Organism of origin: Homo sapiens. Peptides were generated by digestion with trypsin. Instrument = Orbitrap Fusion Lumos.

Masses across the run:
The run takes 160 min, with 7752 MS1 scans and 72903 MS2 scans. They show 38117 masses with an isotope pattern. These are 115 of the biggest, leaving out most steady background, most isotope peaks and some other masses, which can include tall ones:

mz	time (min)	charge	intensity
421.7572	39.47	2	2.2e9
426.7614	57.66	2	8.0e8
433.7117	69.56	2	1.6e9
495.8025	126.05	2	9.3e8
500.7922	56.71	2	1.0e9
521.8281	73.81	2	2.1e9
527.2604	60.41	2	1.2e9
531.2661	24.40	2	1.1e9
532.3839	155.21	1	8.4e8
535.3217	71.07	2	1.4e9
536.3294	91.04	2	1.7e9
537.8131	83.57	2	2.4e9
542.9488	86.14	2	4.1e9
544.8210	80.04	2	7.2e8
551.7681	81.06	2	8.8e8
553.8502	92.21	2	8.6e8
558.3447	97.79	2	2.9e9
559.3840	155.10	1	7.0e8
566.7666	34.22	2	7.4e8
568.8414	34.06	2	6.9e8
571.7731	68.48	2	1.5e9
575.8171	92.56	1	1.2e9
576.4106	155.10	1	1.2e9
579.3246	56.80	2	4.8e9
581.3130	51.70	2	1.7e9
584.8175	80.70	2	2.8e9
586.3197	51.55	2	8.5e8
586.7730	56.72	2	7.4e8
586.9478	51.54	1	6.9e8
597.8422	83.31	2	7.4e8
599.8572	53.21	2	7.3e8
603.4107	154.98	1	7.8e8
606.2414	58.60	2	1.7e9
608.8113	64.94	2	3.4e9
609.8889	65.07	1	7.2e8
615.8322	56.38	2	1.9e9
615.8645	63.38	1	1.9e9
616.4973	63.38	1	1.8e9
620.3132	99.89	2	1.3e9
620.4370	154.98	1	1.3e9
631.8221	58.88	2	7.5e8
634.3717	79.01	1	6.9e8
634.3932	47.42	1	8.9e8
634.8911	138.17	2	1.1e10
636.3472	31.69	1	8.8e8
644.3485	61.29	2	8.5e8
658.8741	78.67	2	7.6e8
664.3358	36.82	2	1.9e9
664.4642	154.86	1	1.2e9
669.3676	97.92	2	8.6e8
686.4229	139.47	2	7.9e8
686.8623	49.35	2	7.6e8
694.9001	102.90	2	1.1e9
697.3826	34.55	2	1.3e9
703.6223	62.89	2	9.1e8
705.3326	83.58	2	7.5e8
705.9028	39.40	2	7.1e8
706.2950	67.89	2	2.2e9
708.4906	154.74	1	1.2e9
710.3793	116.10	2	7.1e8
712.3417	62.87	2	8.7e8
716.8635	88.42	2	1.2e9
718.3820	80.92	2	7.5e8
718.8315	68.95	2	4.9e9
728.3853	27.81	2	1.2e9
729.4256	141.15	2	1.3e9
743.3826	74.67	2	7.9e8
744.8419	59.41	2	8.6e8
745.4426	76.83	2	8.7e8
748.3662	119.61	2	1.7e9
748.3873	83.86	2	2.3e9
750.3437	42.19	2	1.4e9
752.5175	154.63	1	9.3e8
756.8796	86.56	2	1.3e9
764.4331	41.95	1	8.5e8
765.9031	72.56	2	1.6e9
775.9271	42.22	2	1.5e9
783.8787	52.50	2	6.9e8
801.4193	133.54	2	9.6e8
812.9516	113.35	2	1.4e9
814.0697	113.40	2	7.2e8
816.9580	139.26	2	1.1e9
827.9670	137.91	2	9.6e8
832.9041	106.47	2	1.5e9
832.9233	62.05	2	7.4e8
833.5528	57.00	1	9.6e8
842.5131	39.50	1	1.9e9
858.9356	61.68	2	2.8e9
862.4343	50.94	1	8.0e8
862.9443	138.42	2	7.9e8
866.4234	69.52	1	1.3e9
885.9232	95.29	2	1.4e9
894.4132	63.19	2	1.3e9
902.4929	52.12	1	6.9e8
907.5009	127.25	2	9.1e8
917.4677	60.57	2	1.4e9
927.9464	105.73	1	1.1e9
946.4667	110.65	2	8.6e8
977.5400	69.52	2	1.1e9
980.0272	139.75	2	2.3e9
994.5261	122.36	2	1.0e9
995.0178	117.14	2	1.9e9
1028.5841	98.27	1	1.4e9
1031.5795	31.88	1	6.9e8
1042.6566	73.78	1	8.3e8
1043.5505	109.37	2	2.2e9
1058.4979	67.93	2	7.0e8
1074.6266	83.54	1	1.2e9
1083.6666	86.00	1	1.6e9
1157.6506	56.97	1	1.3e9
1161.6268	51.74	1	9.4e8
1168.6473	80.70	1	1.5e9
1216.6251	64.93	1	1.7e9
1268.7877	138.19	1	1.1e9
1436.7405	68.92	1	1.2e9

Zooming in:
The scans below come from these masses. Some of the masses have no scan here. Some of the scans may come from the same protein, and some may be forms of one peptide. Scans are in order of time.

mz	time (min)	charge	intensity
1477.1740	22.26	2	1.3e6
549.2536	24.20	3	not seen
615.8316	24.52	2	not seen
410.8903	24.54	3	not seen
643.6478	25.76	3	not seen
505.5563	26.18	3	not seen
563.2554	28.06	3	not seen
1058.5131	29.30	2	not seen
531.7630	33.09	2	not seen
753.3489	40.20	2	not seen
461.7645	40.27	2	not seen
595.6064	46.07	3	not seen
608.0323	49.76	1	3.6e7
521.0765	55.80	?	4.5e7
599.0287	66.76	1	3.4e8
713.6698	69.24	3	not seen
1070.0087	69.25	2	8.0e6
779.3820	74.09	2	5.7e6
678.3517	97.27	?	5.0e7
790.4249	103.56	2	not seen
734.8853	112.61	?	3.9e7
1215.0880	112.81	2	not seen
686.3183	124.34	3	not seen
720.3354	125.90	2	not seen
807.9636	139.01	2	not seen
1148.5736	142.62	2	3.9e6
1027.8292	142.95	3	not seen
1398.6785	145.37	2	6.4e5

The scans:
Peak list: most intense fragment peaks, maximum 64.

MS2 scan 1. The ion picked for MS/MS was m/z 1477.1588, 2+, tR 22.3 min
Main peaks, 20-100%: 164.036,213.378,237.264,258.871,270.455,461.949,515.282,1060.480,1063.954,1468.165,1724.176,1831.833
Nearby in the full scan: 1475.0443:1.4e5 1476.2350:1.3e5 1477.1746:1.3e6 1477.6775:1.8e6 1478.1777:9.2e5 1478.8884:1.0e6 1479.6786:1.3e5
Putative IDs: {"ESSTESSQSAKPVSGQDTSGNTEGSPAAEK": 0.60, "something unlisted": 0.40}
From: Chloride channel CLIC-like protein 1 (CLCC1, Q96S66), if the peptide is right
Interpreted peaks:
1831.833: y19
515.282: y5
1468.165: parent-H2O(2+)
1060.480: y11

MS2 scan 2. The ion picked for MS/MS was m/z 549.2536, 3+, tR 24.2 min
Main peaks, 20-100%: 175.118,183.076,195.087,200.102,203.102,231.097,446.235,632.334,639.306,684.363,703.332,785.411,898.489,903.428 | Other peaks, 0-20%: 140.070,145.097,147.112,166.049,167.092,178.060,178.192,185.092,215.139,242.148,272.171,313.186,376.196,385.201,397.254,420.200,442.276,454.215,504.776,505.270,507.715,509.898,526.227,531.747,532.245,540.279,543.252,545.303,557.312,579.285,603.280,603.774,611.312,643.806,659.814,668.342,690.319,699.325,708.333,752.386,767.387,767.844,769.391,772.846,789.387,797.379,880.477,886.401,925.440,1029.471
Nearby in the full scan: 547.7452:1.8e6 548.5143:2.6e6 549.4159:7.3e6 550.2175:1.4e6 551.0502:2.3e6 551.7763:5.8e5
Putative IDs: {"TEEEKMEHSVAAER": 0.99}
From: Acyl-coenzyme A thioesterase 11 (ACOT11, Q8WXI4)
Interpreted peaks:
203.102: a2
632.334: y6
231.097: b2
446.235: y4
175.118: y1
708.333: y12(2+)
699.325: y12-H2O(2+)
545.303: y5
769.391: y7
579.285: y10(2+)
543.252: parent-H2O(3+)
1029.471: y9
643.806: y11(2+)
242.148: VAA internal
772.846: y13(2+)
507.715: b8(2+)
385.201: y7(2+)
376.196: y7-H2O(2+)

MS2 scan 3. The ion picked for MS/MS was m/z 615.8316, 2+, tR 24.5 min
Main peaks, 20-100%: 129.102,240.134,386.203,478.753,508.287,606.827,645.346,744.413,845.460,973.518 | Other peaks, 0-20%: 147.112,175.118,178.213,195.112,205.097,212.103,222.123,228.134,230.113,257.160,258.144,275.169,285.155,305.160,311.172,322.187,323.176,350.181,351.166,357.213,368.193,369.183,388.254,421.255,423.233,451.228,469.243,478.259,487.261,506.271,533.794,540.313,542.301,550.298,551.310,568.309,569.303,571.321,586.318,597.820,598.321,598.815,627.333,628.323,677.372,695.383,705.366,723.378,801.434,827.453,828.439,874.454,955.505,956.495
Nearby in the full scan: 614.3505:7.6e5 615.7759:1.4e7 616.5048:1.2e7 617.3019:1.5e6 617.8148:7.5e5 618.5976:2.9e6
Putative IDs: {"EKQTVHSVFR": 0.99}
From: ATP-binding cassette sub-family D member 3 (ABCD3, P28288)
Interpreted peaks:
645.346: y5
845.460: y7
973.518: y8
606.827: parent-H2O(2+)
240.134: b2-H2O
744.413: y6
508.287: y4
478.753: y8-NH3(2+)
386.203: b3
551.310: y9(2+)
175.118: y1
956.495: y8-NH3
478.259: y8-H2O(2+)
487.261: y8(2+)
368.193: b3-H2O
258.144: b2
469.243: b4-H2O
322.187: y2
421.255: y3
568.309: b5-H2O
955.505: y8-H2O
323.176: y5(2+)
705.366: b6-H2O
723.378: b6
586.318: b5
423.233: y7(2+)
827.453: y7-H2O
257.160: KQ internal
628.323: y5-NH3
305.160: y2-NH3
230.113: QT internal
627.333: y5-H2O
542.301: y9-H2O(2+)
828.439: y7-NH3
212.103: QT-H2O internal
695.383: a6

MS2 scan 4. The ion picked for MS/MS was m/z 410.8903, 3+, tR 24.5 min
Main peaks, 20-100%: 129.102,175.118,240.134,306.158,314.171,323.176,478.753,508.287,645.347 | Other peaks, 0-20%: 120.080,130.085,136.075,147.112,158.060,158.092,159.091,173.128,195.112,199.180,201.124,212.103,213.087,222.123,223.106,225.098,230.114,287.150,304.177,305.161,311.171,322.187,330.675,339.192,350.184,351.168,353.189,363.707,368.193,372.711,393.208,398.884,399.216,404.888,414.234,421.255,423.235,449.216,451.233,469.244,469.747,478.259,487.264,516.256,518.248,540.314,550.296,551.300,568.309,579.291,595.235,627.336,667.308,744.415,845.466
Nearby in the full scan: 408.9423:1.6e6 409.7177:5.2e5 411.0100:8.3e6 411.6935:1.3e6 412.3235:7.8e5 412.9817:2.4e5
Same neutral mass as scan 3, in a different charge state and at about the same time. Shared peaks include scan 3's y3, y4, y5, y5(2+), y6, y7, y7(2+) and y8(2+).
Putative IDs: {"EKQTVHSVFR": 0.99}
From: ATP-binding cassette sub-family D member 3 (ABCD3, P28288)
Interpreted peaks:
508.287: y4
645.347: y5
323.176: y5(2+)
478.753: y8-NH3(2+)
175.118: y1
240.134: b2-H2O
314.171: y5-H2O(2+)
478.259: y8-H2O(2+)
322.187: y2
421.255: y3
423.235: y7(2+)
469.244: b4-H2O
744.415: y6
305.161: y2-NH3
404.888: parent-H2O(3+)
173.128: TV-CO internal
845.466: y7
120.080: imm. F
627.336: y5-H2O
212.103: QT-H2O internal
368.193: b3-H2O
568.309: b5-H2O
225.098: HS internal
372.711: y6(2+)
487.264: y8(2+)
158.092: y1-NH3
363.707: y6-H2O(2+)
230.114: QT internal
414.234: y7-H2O(2+)
201.124: TV internal
304.177: y2-H2O
353.189: b6-H2O(2+)

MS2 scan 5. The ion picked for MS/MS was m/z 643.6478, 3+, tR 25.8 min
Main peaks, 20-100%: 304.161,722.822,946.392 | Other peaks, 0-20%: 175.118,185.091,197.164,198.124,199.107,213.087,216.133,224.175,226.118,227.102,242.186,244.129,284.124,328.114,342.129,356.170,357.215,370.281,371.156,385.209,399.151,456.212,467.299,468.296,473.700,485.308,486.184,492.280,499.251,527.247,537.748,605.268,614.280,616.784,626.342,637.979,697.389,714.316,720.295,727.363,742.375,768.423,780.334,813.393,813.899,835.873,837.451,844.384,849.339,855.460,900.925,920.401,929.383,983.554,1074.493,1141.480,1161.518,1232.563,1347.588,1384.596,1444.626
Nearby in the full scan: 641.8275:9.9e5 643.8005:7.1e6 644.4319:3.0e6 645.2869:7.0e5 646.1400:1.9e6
Putative IDs: {"KIKDPDASKPEDWDER": 0.99}
From: Calreticulin (CALR, P27797)
Interpreted peaks:
946.392: y7
304.161: y2
722.822: y12(2+)
473.700: y7(2+)
605.268: y4
720.295: y5
844.384: y14(2+)
849.339: y6
855.460: b8
175.118: y1
499.251: PDASK internal
216.133: SK internal
780.334: y13(2+)
467.299: b4-H2O
983.554: b9
371.156: PDAS internal
485.308: b4
199.107: PE-CO internal
1161.518: y9
284.124: PDA internal
900.925: y15(2+)
213.087: DP internal
1074.493: y8
768.423: b7
242.186: b2
227.102: PE internal
813.899: b14(2+) iso1
637.979: parent-NH3(3+)
697.389: b6
399.151: DPDA internal
1444.626: y12
616.784: y10(2+)
244.129: KD internal
342.129: PED internal
357.215: IKD internal
1232.563: y10
328.114: DPD internal
492.280: b9(2+)
370.281: b3
837.451: b8-H2O
714.316: y12-NH3(2+)
224.175: b2-H2O
813.393: b14(2+)
198.124: SK-H2O internal
456.212: KDPD internal
537.748: y8(2+)
185.091: DP-CO internal
835.873: y14-NH3(2+)
1347.588: y11

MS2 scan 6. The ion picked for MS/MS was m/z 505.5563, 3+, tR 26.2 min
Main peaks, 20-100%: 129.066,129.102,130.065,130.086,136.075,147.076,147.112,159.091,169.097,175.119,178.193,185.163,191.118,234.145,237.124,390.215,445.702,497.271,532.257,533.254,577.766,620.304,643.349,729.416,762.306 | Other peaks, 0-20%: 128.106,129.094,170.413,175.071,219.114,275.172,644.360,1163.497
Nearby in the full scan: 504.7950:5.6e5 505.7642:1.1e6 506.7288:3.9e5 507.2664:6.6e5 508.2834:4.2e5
Putative IDs: {"SSWTYKDDPC(+57.02)QK": 0.99}
From: Chloride channel CLIC-like protein 1 (CLCC1, Q96S66)
Interpreted peaks:
129.102: y1-H2O
532.257: y4
147.112: y1
136.075: imm. Y
159.091: imm. W
147.076: a2
762.306: y6
577.766: y9(2+)
445.702: y7(2+)
130.086: y1-NH3
275.172: y2
175.071: b2

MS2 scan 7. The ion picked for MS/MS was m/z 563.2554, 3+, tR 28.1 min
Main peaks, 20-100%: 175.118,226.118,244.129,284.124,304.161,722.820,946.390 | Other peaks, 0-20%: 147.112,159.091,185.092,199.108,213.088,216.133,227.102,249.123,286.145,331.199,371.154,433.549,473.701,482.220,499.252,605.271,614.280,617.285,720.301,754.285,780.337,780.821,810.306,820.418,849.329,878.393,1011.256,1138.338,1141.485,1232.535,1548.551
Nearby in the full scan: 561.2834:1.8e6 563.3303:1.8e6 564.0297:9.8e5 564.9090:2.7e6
Relative to scan 5, this peptide measures about 241.18 Da lighter. Shared peaks include scan 5's y2, y4, y5, y6, y7, y7(2+), y12(2+) and y13(2+). Shifted by that mass: scan 5's b4 to 244.129 (b2 here), b8 to 614.280 (b6 here).
Putative IDs: {"KDPDASKPEDWDER": 0.99}
From: Calreticulin (CALR, P27797)
Interpreted peaks:
946.390: y7
304.161: y2
722.820: y12(2+)
226.118: b2-H2O
175.118: y1
284.124: PDA internal
244.129: b2
605.271: y4
213.088: DP internal
720.301: y5
499.252: PDASK internal
227.102: b2-NH3
216.133: a2
849.329: y6
473.701: y7(2+)
371.154: PDAS internal
780.337: y13(2+)
1232.535: y10
614.280: b6
185.092: DP-CO internal
159.091: imm. W

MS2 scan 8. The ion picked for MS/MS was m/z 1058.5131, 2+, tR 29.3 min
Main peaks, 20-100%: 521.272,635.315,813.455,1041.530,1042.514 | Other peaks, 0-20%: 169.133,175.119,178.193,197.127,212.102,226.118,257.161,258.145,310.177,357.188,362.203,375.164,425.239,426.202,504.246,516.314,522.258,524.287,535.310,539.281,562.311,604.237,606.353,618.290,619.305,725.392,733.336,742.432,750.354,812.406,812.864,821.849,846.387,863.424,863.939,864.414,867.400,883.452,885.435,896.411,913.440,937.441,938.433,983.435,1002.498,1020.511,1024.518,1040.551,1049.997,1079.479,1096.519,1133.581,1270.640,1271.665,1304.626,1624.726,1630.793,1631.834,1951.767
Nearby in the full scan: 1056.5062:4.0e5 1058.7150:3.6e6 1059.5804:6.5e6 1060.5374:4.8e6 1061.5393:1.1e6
Putative IDs: {"NKNEC(+57.02)SLHIHASYSISQK": 0.99}
From: Sortilin (SORT1, Q99523)
Interpreted peaks:
1020.511: y9
362.203: y3
983.435: b8
812.406: y7
1049.997: parent-NH3(2+)
1096.519: b9
883.452: y8
1630.793: y14
725.392: y6
258.145: y2-NH3
562.311: y5
1270.640: y11
257.161: y2-H2O
812.864: b14-NH3(2+)
1304.626: b11
1624.726: b14-NH3
846.387: b7
1002.498: y9-H2O
1079.479: b9-NH3
226.118: b2-NH3
1133.581: y10
937.441: y16(2+)
357.188: b3

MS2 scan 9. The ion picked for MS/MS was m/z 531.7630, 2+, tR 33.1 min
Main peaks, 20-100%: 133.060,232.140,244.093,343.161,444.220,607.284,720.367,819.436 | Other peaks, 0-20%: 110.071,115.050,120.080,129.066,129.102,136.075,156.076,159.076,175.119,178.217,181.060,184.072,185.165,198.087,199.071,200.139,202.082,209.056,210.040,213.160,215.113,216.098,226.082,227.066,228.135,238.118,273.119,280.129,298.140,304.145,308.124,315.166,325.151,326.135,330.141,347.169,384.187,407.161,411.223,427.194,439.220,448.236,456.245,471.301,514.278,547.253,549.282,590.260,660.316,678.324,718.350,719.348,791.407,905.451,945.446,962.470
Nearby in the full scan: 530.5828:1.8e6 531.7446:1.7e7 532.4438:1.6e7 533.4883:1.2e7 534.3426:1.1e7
Putative IDs: {"DQVIYPDGR": 0.99}
From: ATP-binding cassette sub-family D member 3 (ABCD3, P28288)
Interpreted peaks:
244.093: b2
720.367: y6
607.284: y5
819.436: y7
232.140: y2
343.161: b3
444.220: y4
227.066: b2-NH3
226.082: b2-H2O
427.194: y4-NH3
175.119: y1
326.135: b3-NH3
216.098: a2
456.245: b4
185.165: VI-CO internal
136.075: imm. Y
590.260: y5-NH3
347.169: y3
213.160: VI internal
439.220: b4-NH3
325.151: b3-H2O
200.139: QV-CO internal
330.141: y3-NH3
304.145: y5(2+)
228.135: QV internal
315.166: a3
215.113: y2-NH3

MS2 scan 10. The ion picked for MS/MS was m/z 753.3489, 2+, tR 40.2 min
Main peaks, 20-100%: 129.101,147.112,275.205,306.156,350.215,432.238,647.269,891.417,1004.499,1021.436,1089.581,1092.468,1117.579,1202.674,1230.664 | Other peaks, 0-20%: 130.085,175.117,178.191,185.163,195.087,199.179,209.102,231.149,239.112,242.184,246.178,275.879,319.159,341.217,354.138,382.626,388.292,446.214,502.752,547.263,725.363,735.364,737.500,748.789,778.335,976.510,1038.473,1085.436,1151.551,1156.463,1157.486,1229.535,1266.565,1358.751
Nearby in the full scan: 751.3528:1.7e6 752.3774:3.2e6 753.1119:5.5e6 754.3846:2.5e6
Putative IDs: {"IVHAFDM(+15.99)EDLGDK": 0.99}
From: CDGSH iron-sulfur domain-containing protein 1 (CISD1, Q9NZ45)
Interpreted peaks:
129.101: y1-H2O
350.215: b3
147.112: y1
1021.436: y9-CH4SO
432.238: y4
647.269: y11(2+)
1092.468: y10-CH4SO
1156.463: y10
1085.436: y9
319.159: y3
185.163: a2
1229.535: y11-CH4SO
547.263: y5
130.085: y1-NH3

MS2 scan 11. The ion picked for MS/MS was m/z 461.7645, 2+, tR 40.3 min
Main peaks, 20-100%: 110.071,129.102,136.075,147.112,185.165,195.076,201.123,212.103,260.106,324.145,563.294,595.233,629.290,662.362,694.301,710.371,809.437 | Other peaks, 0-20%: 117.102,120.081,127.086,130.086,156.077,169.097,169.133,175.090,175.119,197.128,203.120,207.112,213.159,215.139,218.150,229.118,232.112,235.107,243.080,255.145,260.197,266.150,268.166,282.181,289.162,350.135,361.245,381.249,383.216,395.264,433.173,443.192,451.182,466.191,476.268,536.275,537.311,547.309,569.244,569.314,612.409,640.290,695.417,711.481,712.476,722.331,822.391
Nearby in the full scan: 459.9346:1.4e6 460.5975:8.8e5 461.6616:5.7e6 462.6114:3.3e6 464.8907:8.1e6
Putative IDs: {"LVYADTIK": 0.99}
From: Acyl-coenzyme A thioesterase 11 (ACOT11, Q8WXI4)
Interpreted peaks:
185.165: a2
710.371: y6
136.075: imm. Y
129.102: y1-H2O
147.112: y1
809.437: y7
213.159: b2
547.309: y5
476.268: y4
451.182: YADT internal
260.197: y2
361.245: y3
130.086: y1-NH3
350.135: YAD internal

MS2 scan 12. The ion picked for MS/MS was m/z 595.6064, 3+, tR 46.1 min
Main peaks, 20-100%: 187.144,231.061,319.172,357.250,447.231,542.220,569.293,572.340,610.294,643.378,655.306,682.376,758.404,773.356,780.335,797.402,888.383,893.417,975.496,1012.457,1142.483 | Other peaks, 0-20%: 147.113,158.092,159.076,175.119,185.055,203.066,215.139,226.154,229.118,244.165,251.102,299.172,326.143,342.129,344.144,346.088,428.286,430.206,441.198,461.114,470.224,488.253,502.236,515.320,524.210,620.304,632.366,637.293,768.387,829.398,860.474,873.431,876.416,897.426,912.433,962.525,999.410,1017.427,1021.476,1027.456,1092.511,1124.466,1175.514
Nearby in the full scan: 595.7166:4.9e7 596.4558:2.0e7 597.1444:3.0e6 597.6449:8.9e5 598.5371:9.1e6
Putative IDs: {"STHSELLEDYYQSGR": 0.99}
From: ATP-binding cassette sub-family D member 3 (ABCD3, P28288)
Interpreted peaks:
610.294: y5
447.231: y4
655.306: b6
888.383: y7
319.172: y3
1012.457: b9
773.356: y6
542.220: b5
768.387: b7
430.206: y4-NH3
1017.427: y8
175.119: y1
897.426: b8
637.293: b6-H2O
524.210: b5-H2O
1175.514: b10
326.143: b3
158.092: y1-NH3
999.410: y8-H2O
Likely interfering peptide: KPEDVLDDDDAGSAPLK, 3+, precursor 595.62. Ions: y1 147.113, b2 226.154, y3 357.250, y4 428.286, b4 470.224, y5 515.320, b5 569.293, y6 572.340, y7 643.378, b6 682.376, y8 758.404, b7 797.402, y9 873.431, b8 912.433, b9 1027.456, b10 1142.483

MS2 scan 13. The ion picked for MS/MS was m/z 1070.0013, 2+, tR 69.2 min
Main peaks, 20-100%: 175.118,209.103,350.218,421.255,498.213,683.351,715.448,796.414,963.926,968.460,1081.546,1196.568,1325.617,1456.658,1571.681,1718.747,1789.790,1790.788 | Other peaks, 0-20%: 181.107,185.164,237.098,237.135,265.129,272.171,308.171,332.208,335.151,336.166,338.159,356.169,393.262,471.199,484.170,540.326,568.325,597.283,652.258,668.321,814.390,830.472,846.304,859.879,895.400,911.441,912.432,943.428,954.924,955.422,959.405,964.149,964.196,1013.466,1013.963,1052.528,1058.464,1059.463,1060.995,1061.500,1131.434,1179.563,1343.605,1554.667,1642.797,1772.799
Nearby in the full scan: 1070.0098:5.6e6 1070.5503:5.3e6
Relative to scan 10, the neutral mass is about 633.30 Da heavier. Shared peaks include scan 10's b3. Shifted by that mass, divided by the ion's charge: scan 10's y9 to 1718.747 (y14 here), y10 to 1789.790 (y15 here), y11(2+) to 963.926 (y16(2+) here).
Putative IDs: {"IVHAFDMEDLGDKAVYC(+57.02)R": 0.99}
From: CDGSH iron-sulfur domain-containing protein 1 (CISD1, Q9NZ45)
Interpreted peaks:
350.218: b3
796.414: y6
963.926: y16(2+)
1718.747: y14
1081.546: y9
1571.681: y13
421.255: b4
209.103: HA internal
1790.788: y15 iso1
1456.658: y12
1789.790: y15
968.460: y8
1325.617: y11
1196.568: y10
683.351: b6
498.213: y3
175.118: y1
181.107: HA-CO internal
471.199: HAFD internal
955.422: y16-NH3(2+)
597.283: y4
1059.463: b9 iso1
895.400: y15(2+)
1058.464: b9
668.321: y5
1061.500: parent-NH3(2+)
332.208: b3-H2O
568.325: b5
954.924: y16-H2O(2+)
814.390: b7
859.879: y14(2+)
540.326: a5
308.171: VHA internal
237.135: VH internal
911.441: y7
393.262: a4
356.169: HAF internal
335.151: y2
185.164: a2
1343.605: b12
943.428: b8
1060.995: parent-H2O(2+)
1554.667: y13-NH3
1013.466: y17(2+)

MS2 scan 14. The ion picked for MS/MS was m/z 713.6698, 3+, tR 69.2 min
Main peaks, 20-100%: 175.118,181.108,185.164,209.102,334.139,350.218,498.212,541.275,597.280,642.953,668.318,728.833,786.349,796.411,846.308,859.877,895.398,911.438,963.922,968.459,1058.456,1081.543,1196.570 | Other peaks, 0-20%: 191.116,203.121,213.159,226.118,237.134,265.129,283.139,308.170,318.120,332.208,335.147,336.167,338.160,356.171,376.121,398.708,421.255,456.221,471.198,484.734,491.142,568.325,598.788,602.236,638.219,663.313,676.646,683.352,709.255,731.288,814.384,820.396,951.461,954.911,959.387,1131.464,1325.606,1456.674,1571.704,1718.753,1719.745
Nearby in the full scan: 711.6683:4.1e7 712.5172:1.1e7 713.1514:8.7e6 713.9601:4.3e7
Same neutral mass as scan 13, at another charge and at about the same time. Shared peaks include scan 13's y8, y9, y10, y11, y14, y14(2+), y15(2+) and y16(2+).
Putative IDs: {"IVHAFDMEDLGDKAVYC(+57.02)R": 0.99}
From: CDGSH iron-sulfur domain-containing protein 1 (CISD1, Q9NZ45)
Interpreted peaks:
668.318: y5
642.953: y16(3+)
968.459: y8
350.218: b3
895.398: y15(2+)
209.102: HA internal
597.280: y4
541.275: y9(2+)
498.212: y3
796.411: y6
859.877: y14(2+)
185.164: a2
1196.570: y10
963.922: y16(2+)
1058.456: b9
181.108: HA-CO internal
1081.543: y9
728.833: y12(2+)
175.118: y1
786.349: y13(2+)
334.139: AFD internal
911.438: y7
237.134: VH internal
598.788: y10(2+)
471.198: HAFD internal
421.255: b4
1325.606: y11
398.708: y6(2+)
683.352: b6
335.147: y2
332.208: b3-H2O
308.170: VHA internal
484.734: y8(2+)
663.313: y11(2+)
356.171: HAF internal
491.142: DMED internal
814.384: b7
1719.745: y14 iso1
568.325: b5
954.911: y16-H2O(2+)
213.159: b2
1718.753: y14
318.120: y2-NH3
456.221: y7(2+)

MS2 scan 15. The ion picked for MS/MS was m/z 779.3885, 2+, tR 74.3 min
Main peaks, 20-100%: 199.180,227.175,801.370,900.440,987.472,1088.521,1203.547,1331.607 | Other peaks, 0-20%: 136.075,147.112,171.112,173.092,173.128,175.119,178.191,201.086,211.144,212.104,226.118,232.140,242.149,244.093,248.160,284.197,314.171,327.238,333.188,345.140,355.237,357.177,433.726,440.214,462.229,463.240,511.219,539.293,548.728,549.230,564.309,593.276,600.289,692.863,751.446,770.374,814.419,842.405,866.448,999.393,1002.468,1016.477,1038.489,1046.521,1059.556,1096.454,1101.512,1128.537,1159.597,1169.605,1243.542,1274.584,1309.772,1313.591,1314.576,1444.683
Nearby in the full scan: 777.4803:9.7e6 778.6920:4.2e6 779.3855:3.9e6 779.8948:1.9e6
Putative IDs: not identified

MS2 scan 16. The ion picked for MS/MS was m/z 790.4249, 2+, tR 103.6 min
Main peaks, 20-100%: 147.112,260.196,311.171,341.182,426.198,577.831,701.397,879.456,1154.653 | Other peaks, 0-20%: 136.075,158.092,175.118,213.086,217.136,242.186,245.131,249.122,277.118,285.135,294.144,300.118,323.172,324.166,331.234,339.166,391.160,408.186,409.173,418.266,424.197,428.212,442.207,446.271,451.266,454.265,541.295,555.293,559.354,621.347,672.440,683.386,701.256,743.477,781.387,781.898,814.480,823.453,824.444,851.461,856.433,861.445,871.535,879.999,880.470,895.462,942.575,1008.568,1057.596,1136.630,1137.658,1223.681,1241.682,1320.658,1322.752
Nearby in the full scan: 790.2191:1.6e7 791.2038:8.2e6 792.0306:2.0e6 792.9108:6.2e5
Putative IDs: {"(-17.03)-QNISPDKIPWSALK": 0.99}
From: Cytoplasmic dynein 1 heavy chain 1 (DYNC1H1, Q14204)
Interpreted peaks:
701.397: y6
1154.653: y10
879.456: b8
341.182: PDK internal
426.198: b4
147.112: y1
311.171: a3
577.831: y10(2+)
260.196: y2
814.480: y7
339.166: b3
621.347: y11(2+)
942.575: y8
418.266: y4
1223.681: y11-H2O
454.265: PDKI internal
331.234: y3
408.186: b4-H2O
861.445: b8-H2O
1320.658: b12
409.173: b4-NH3
1241.682: y11
1057.596: y9
555.293: PWSAL internal
851.461: a8
442.207: PWSA internal
213.086: PD internal
428.212: SPDK internal
242.186: y2-H2O
300.118: SPD internal
683.386: y6-H2O

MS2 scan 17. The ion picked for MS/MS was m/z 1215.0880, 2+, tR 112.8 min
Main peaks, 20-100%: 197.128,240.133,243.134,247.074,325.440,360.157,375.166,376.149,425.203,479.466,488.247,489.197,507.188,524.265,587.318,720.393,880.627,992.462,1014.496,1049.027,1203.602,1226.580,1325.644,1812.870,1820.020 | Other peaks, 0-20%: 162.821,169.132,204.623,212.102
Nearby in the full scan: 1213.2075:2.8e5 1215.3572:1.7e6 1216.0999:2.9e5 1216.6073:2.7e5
Putative IDs: {"MDLEKPNYIVPDYMPVVYDK": 0.99}
From: Cytoplasmic dynein 1 heavy chain 1 (DYNC1H1, Q14204)
Interpreted peaks:
1226.580: y10
720.393: y6
425.203: y3
360.157: b3
1203.602: b10
1325.644: y11
247.074: b2
1812.870: y15
376.149: PDY internal
243.134: LE internal
375.166: PNY internal
1014.496: y8
488.247: PNYI internal
524.265: y4
489.197: b4
587.318: PNYIV internal
507.188: PDYM internal
197.128: VP internal
169.132: VP-CO internal
212.102: PN internal

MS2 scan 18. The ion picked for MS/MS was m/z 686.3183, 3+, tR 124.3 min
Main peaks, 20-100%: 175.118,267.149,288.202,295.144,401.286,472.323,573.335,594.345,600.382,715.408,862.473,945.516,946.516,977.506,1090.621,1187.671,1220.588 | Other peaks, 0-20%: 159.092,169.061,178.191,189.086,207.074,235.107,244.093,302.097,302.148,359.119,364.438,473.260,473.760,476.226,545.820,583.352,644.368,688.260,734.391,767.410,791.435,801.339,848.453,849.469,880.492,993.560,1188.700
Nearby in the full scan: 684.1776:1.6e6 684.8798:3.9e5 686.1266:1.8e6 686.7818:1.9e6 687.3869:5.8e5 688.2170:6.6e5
Putative IDs: no reliable match

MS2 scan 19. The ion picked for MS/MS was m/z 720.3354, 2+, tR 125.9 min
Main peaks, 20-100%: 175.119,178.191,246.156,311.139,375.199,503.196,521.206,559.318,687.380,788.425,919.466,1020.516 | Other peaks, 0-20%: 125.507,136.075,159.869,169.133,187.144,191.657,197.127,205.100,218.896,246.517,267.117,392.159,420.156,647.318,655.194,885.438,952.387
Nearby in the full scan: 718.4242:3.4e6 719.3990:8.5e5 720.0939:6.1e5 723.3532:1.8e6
Putative IDs: {"C(+39.99)YLTMTQALEAR": 0.70, "something unlisted": 0.30}
From: Cytoplasmic dynein 1 heavy chain 1 (DYNC1H1, Q14204), if the peptide is right
Interpreted peaks:
788.425: y7
919.466: y8
503.196: b4-H2O
1020.516: y9
521.206: b4
559.318: y5
687.380: y6
175.119: y1
246.156: y2
375.199: y3
420.156: b3
136.075: imm. Y
952.387: b8
392.159: a3

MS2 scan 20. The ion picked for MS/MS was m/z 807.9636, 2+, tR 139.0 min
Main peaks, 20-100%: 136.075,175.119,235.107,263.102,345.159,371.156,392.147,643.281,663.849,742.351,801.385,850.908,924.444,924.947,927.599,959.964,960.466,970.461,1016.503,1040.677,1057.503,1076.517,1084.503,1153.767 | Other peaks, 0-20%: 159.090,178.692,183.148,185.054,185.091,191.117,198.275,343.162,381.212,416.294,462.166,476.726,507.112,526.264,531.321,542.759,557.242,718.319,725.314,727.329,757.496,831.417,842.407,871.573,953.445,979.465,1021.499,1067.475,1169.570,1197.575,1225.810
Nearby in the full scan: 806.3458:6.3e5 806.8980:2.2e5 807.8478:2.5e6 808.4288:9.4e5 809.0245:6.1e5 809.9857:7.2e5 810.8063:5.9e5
Putative IDs: {"TEC(+57.02)ALLGLLLDLKR": 0.99}
From: Plasma membrane calcium-transporting ATPase 1 (ATP2B1, P20020)
Interpreted peaks:
927.599: y8
1040.677: y9
175.119: y1
1153.767: y10
757.496: y6
416.294: y3
557.242: b5-H2O
462.166: b4
531.321: y4
Likely interfering peptide: QNRDEVLDNLLAFVC(+57.02)DIRPEIHENYR, 4+, precursor 807.90. Ions: b5 643.281, b6 742.351, b8 970.461, y8 1057.503, b9 1084.503

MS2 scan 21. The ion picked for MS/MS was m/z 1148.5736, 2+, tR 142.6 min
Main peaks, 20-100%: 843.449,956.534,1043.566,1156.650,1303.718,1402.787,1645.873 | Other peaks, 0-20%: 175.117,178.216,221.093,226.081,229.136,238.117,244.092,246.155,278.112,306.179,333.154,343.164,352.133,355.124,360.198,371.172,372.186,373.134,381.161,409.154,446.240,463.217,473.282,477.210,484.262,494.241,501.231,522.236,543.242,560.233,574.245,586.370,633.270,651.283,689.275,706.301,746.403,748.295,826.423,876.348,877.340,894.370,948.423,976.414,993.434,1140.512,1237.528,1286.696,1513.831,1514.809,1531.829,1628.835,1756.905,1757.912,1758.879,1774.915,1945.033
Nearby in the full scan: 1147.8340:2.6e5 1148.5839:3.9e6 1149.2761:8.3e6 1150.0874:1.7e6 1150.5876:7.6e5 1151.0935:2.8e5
Putative IDs: {"GMYGIENEVFLSLPC(+57.02)ILNAR": 0.99}
From: L-lactate dehydrogenase B chain (LDHB, P07195)
Interpreted peaks:
843.449: y7
1303.718: y11
1043.566: y9
1156.650: y10
1402.787: y12
956.534: y8
1645.873: y14
1774.915: y15
1531.829: y13
409.154: b4
473.282: y4
877.340: b8-NH3
494.241: a5
175.117: y1
360.198: y3
826.423: y7-NH3
246.155: y2
748.295: b7-NH3
343.164: NEV internal
373.134: ENE internal
355.124: ENE-H2O internal
522.236: b5
244.092: EN internal
371.172: LPC(+57.02) internal
976.414: b9-NH3
894.370: b8
651.283: b6
746.403: y6
381.161: a4
586.370: y5
463.217: YGIE internal
1945.033: y17
993.434: b9
876.348: b8-H2O
352.133: b3
1140.512: b10
221.093: YG internal
226.081: EN-H2O internal
1628.835: y14-NH3
1756.905: y15-H2O
633.270: b6-H2O
1513.831: y13-H2O
1286.696: y11-NH3
1514.809: y13-NH3

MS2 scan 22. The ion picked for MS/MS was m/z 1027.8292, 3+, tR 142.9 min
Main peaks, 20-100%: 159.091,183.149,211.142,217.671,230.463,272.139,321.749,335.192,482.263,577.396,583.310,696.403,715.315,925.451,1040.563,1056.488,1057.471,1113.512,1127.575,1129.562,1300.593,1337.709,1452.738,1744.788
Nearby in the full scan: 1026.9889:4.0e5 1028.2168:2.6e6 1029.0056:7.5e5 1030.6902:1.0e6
Putative IDs: {"ERWENPLMGWASTADPLSNMVLTFSTK": 0.90}
From: NADH dehydrogenase [ubiquinone] iron-sulfur protein 4, mitochondrial (NDUFS4, O43181)
Interpreted peaks:
159.091: imm. W
1337.709: y12
1056.488: b8
1113.512: b9
1127.575: y10
583.310: y5
715.315: b5
1744.788: b15
696.403: y6
1452.738: y13
925.451: b7
1300.593: b23(2+)
335.192: y3
482.263: y4
183.149: PL-CO internal
211.142: PL internal

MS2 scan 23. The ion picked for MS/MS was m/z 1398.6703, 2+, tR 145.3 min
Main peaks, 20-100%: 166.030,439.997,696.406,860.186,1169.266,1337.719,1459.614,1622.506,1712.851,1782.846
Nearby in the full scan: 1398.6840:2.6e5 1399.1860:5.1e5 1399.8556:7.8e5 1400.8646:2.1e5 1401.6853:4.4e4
Putative IDs: {"WENPLMGWASTADPLSNMVLTFSTK": 0.60, "something unlisted": 0.40}
From: NADH dehydrogenase [ubiquinone] iron-sulfur protein 4, mitochondrial (NDUFS4, O43181), if the peptide is right
Interpreted peaks:
1337.719: y12
696.406: y6
1459.614: b13

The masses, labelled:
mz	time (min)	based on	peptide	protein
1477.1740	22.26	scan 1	ESSTESSQSAKPVSGQDTSGNTEGSPAAEK (uncertain)	CLCC1, if the peptide is right
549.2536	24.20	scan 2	TEEEKMEHSVAAER	ACOT11
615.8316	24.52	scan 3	EKQTVHSVFR	ABCD3
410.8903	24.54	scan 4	EKQTVHSVFR	ABCD3
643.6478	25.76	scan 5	KIKDPDASKPEDWDER	CALR
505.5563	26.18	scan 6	SSWTYKDDPC(+57.02)QK	CLCC1
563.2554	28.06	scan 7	KDPDASKPEDWDER	CALR
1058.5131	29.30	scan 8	NKNEC(+57.02)SLHIHASYSISQK	SORT1
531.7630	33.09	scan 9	DQVIYPDGR	ABCD3
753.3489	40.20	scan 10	IVHAFDM(+15.99)EDLGDK	CISD1
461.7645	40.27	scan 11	LVYADTIK	ACOT11
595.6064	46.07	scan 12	STHSELLEDYYQSGR	ABCD3
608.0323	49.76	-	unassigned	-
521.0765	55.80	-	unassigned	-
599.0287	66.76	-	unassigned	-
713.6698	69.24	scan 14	IVHAFDMEDLGDKAVYC(+57.02)R	CISD1
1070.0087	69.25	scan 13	IVHAFDMEDLGDKAVYC(+57.02)R	CISD1
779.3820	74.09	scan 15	unassigned	-
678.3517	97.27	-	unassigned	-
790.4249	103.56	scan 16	(-17.03)-QNISPDKIPWSALK	DYNC1H1
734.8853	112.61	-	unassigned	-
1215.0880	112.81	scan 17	MDLEKPNYIVPDYMPVVYDK	DYNC1H1
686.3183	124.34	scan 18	unassigned	-
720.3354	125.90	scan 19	C(+39.99)YLTMTQALEAR (uncertain)	DYNC1H1, if the peptide is right
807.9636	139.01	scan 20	TEC(+57.02)ALLGLLLDLKR	ATP2B1
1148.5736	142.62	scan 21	GMYGIENEVFLSLPC(+57.02)ILNAR	LDHB
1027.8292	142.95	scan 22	ERWENPLMGWASTADPLSNMVLTFSTK	NDUFS4
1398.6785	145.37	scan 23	WENPLMGWASTADPLSNMVLTFSTK (uncertain)	NDUFS4, if the peptide is right

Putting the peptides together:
- Scans 2 and 11: 2 peptides of Acyl-coenzyme A thioesterase 11 (ACOT11, Q8WXI4). These scans cover residues 167-180 and 185-192 of its 607 residues.
- Scans 3, 4, 9 and 12: 3 peptides of ATP-binding cassette sub-family D member 3 (ABCD3, P28288). These scans cover residues 288-297, 348-362 and 521-529 of its 659 residues.
- Scans 5 and 7: 2 peptides of Calreticulin (CALR, P27797). These scans cover residues 207-222 of its 417 residues.
- Scans 10, 13 and 14: 2 peptides of CDGSH iron-sulfur domain-containing protein 1 (CISD1, Q9NZ45). These scans cover residues 56-73 of its 108 residues.
- Scans 16 and 17: 2 peptides of Cytoplasmic dynein 1 heavy chain 1 (DYNC1H1, Q14204). These scans cover residues 3113-3132 and 4231-4244 of its 4646 residues. Scan 19 may belong here too.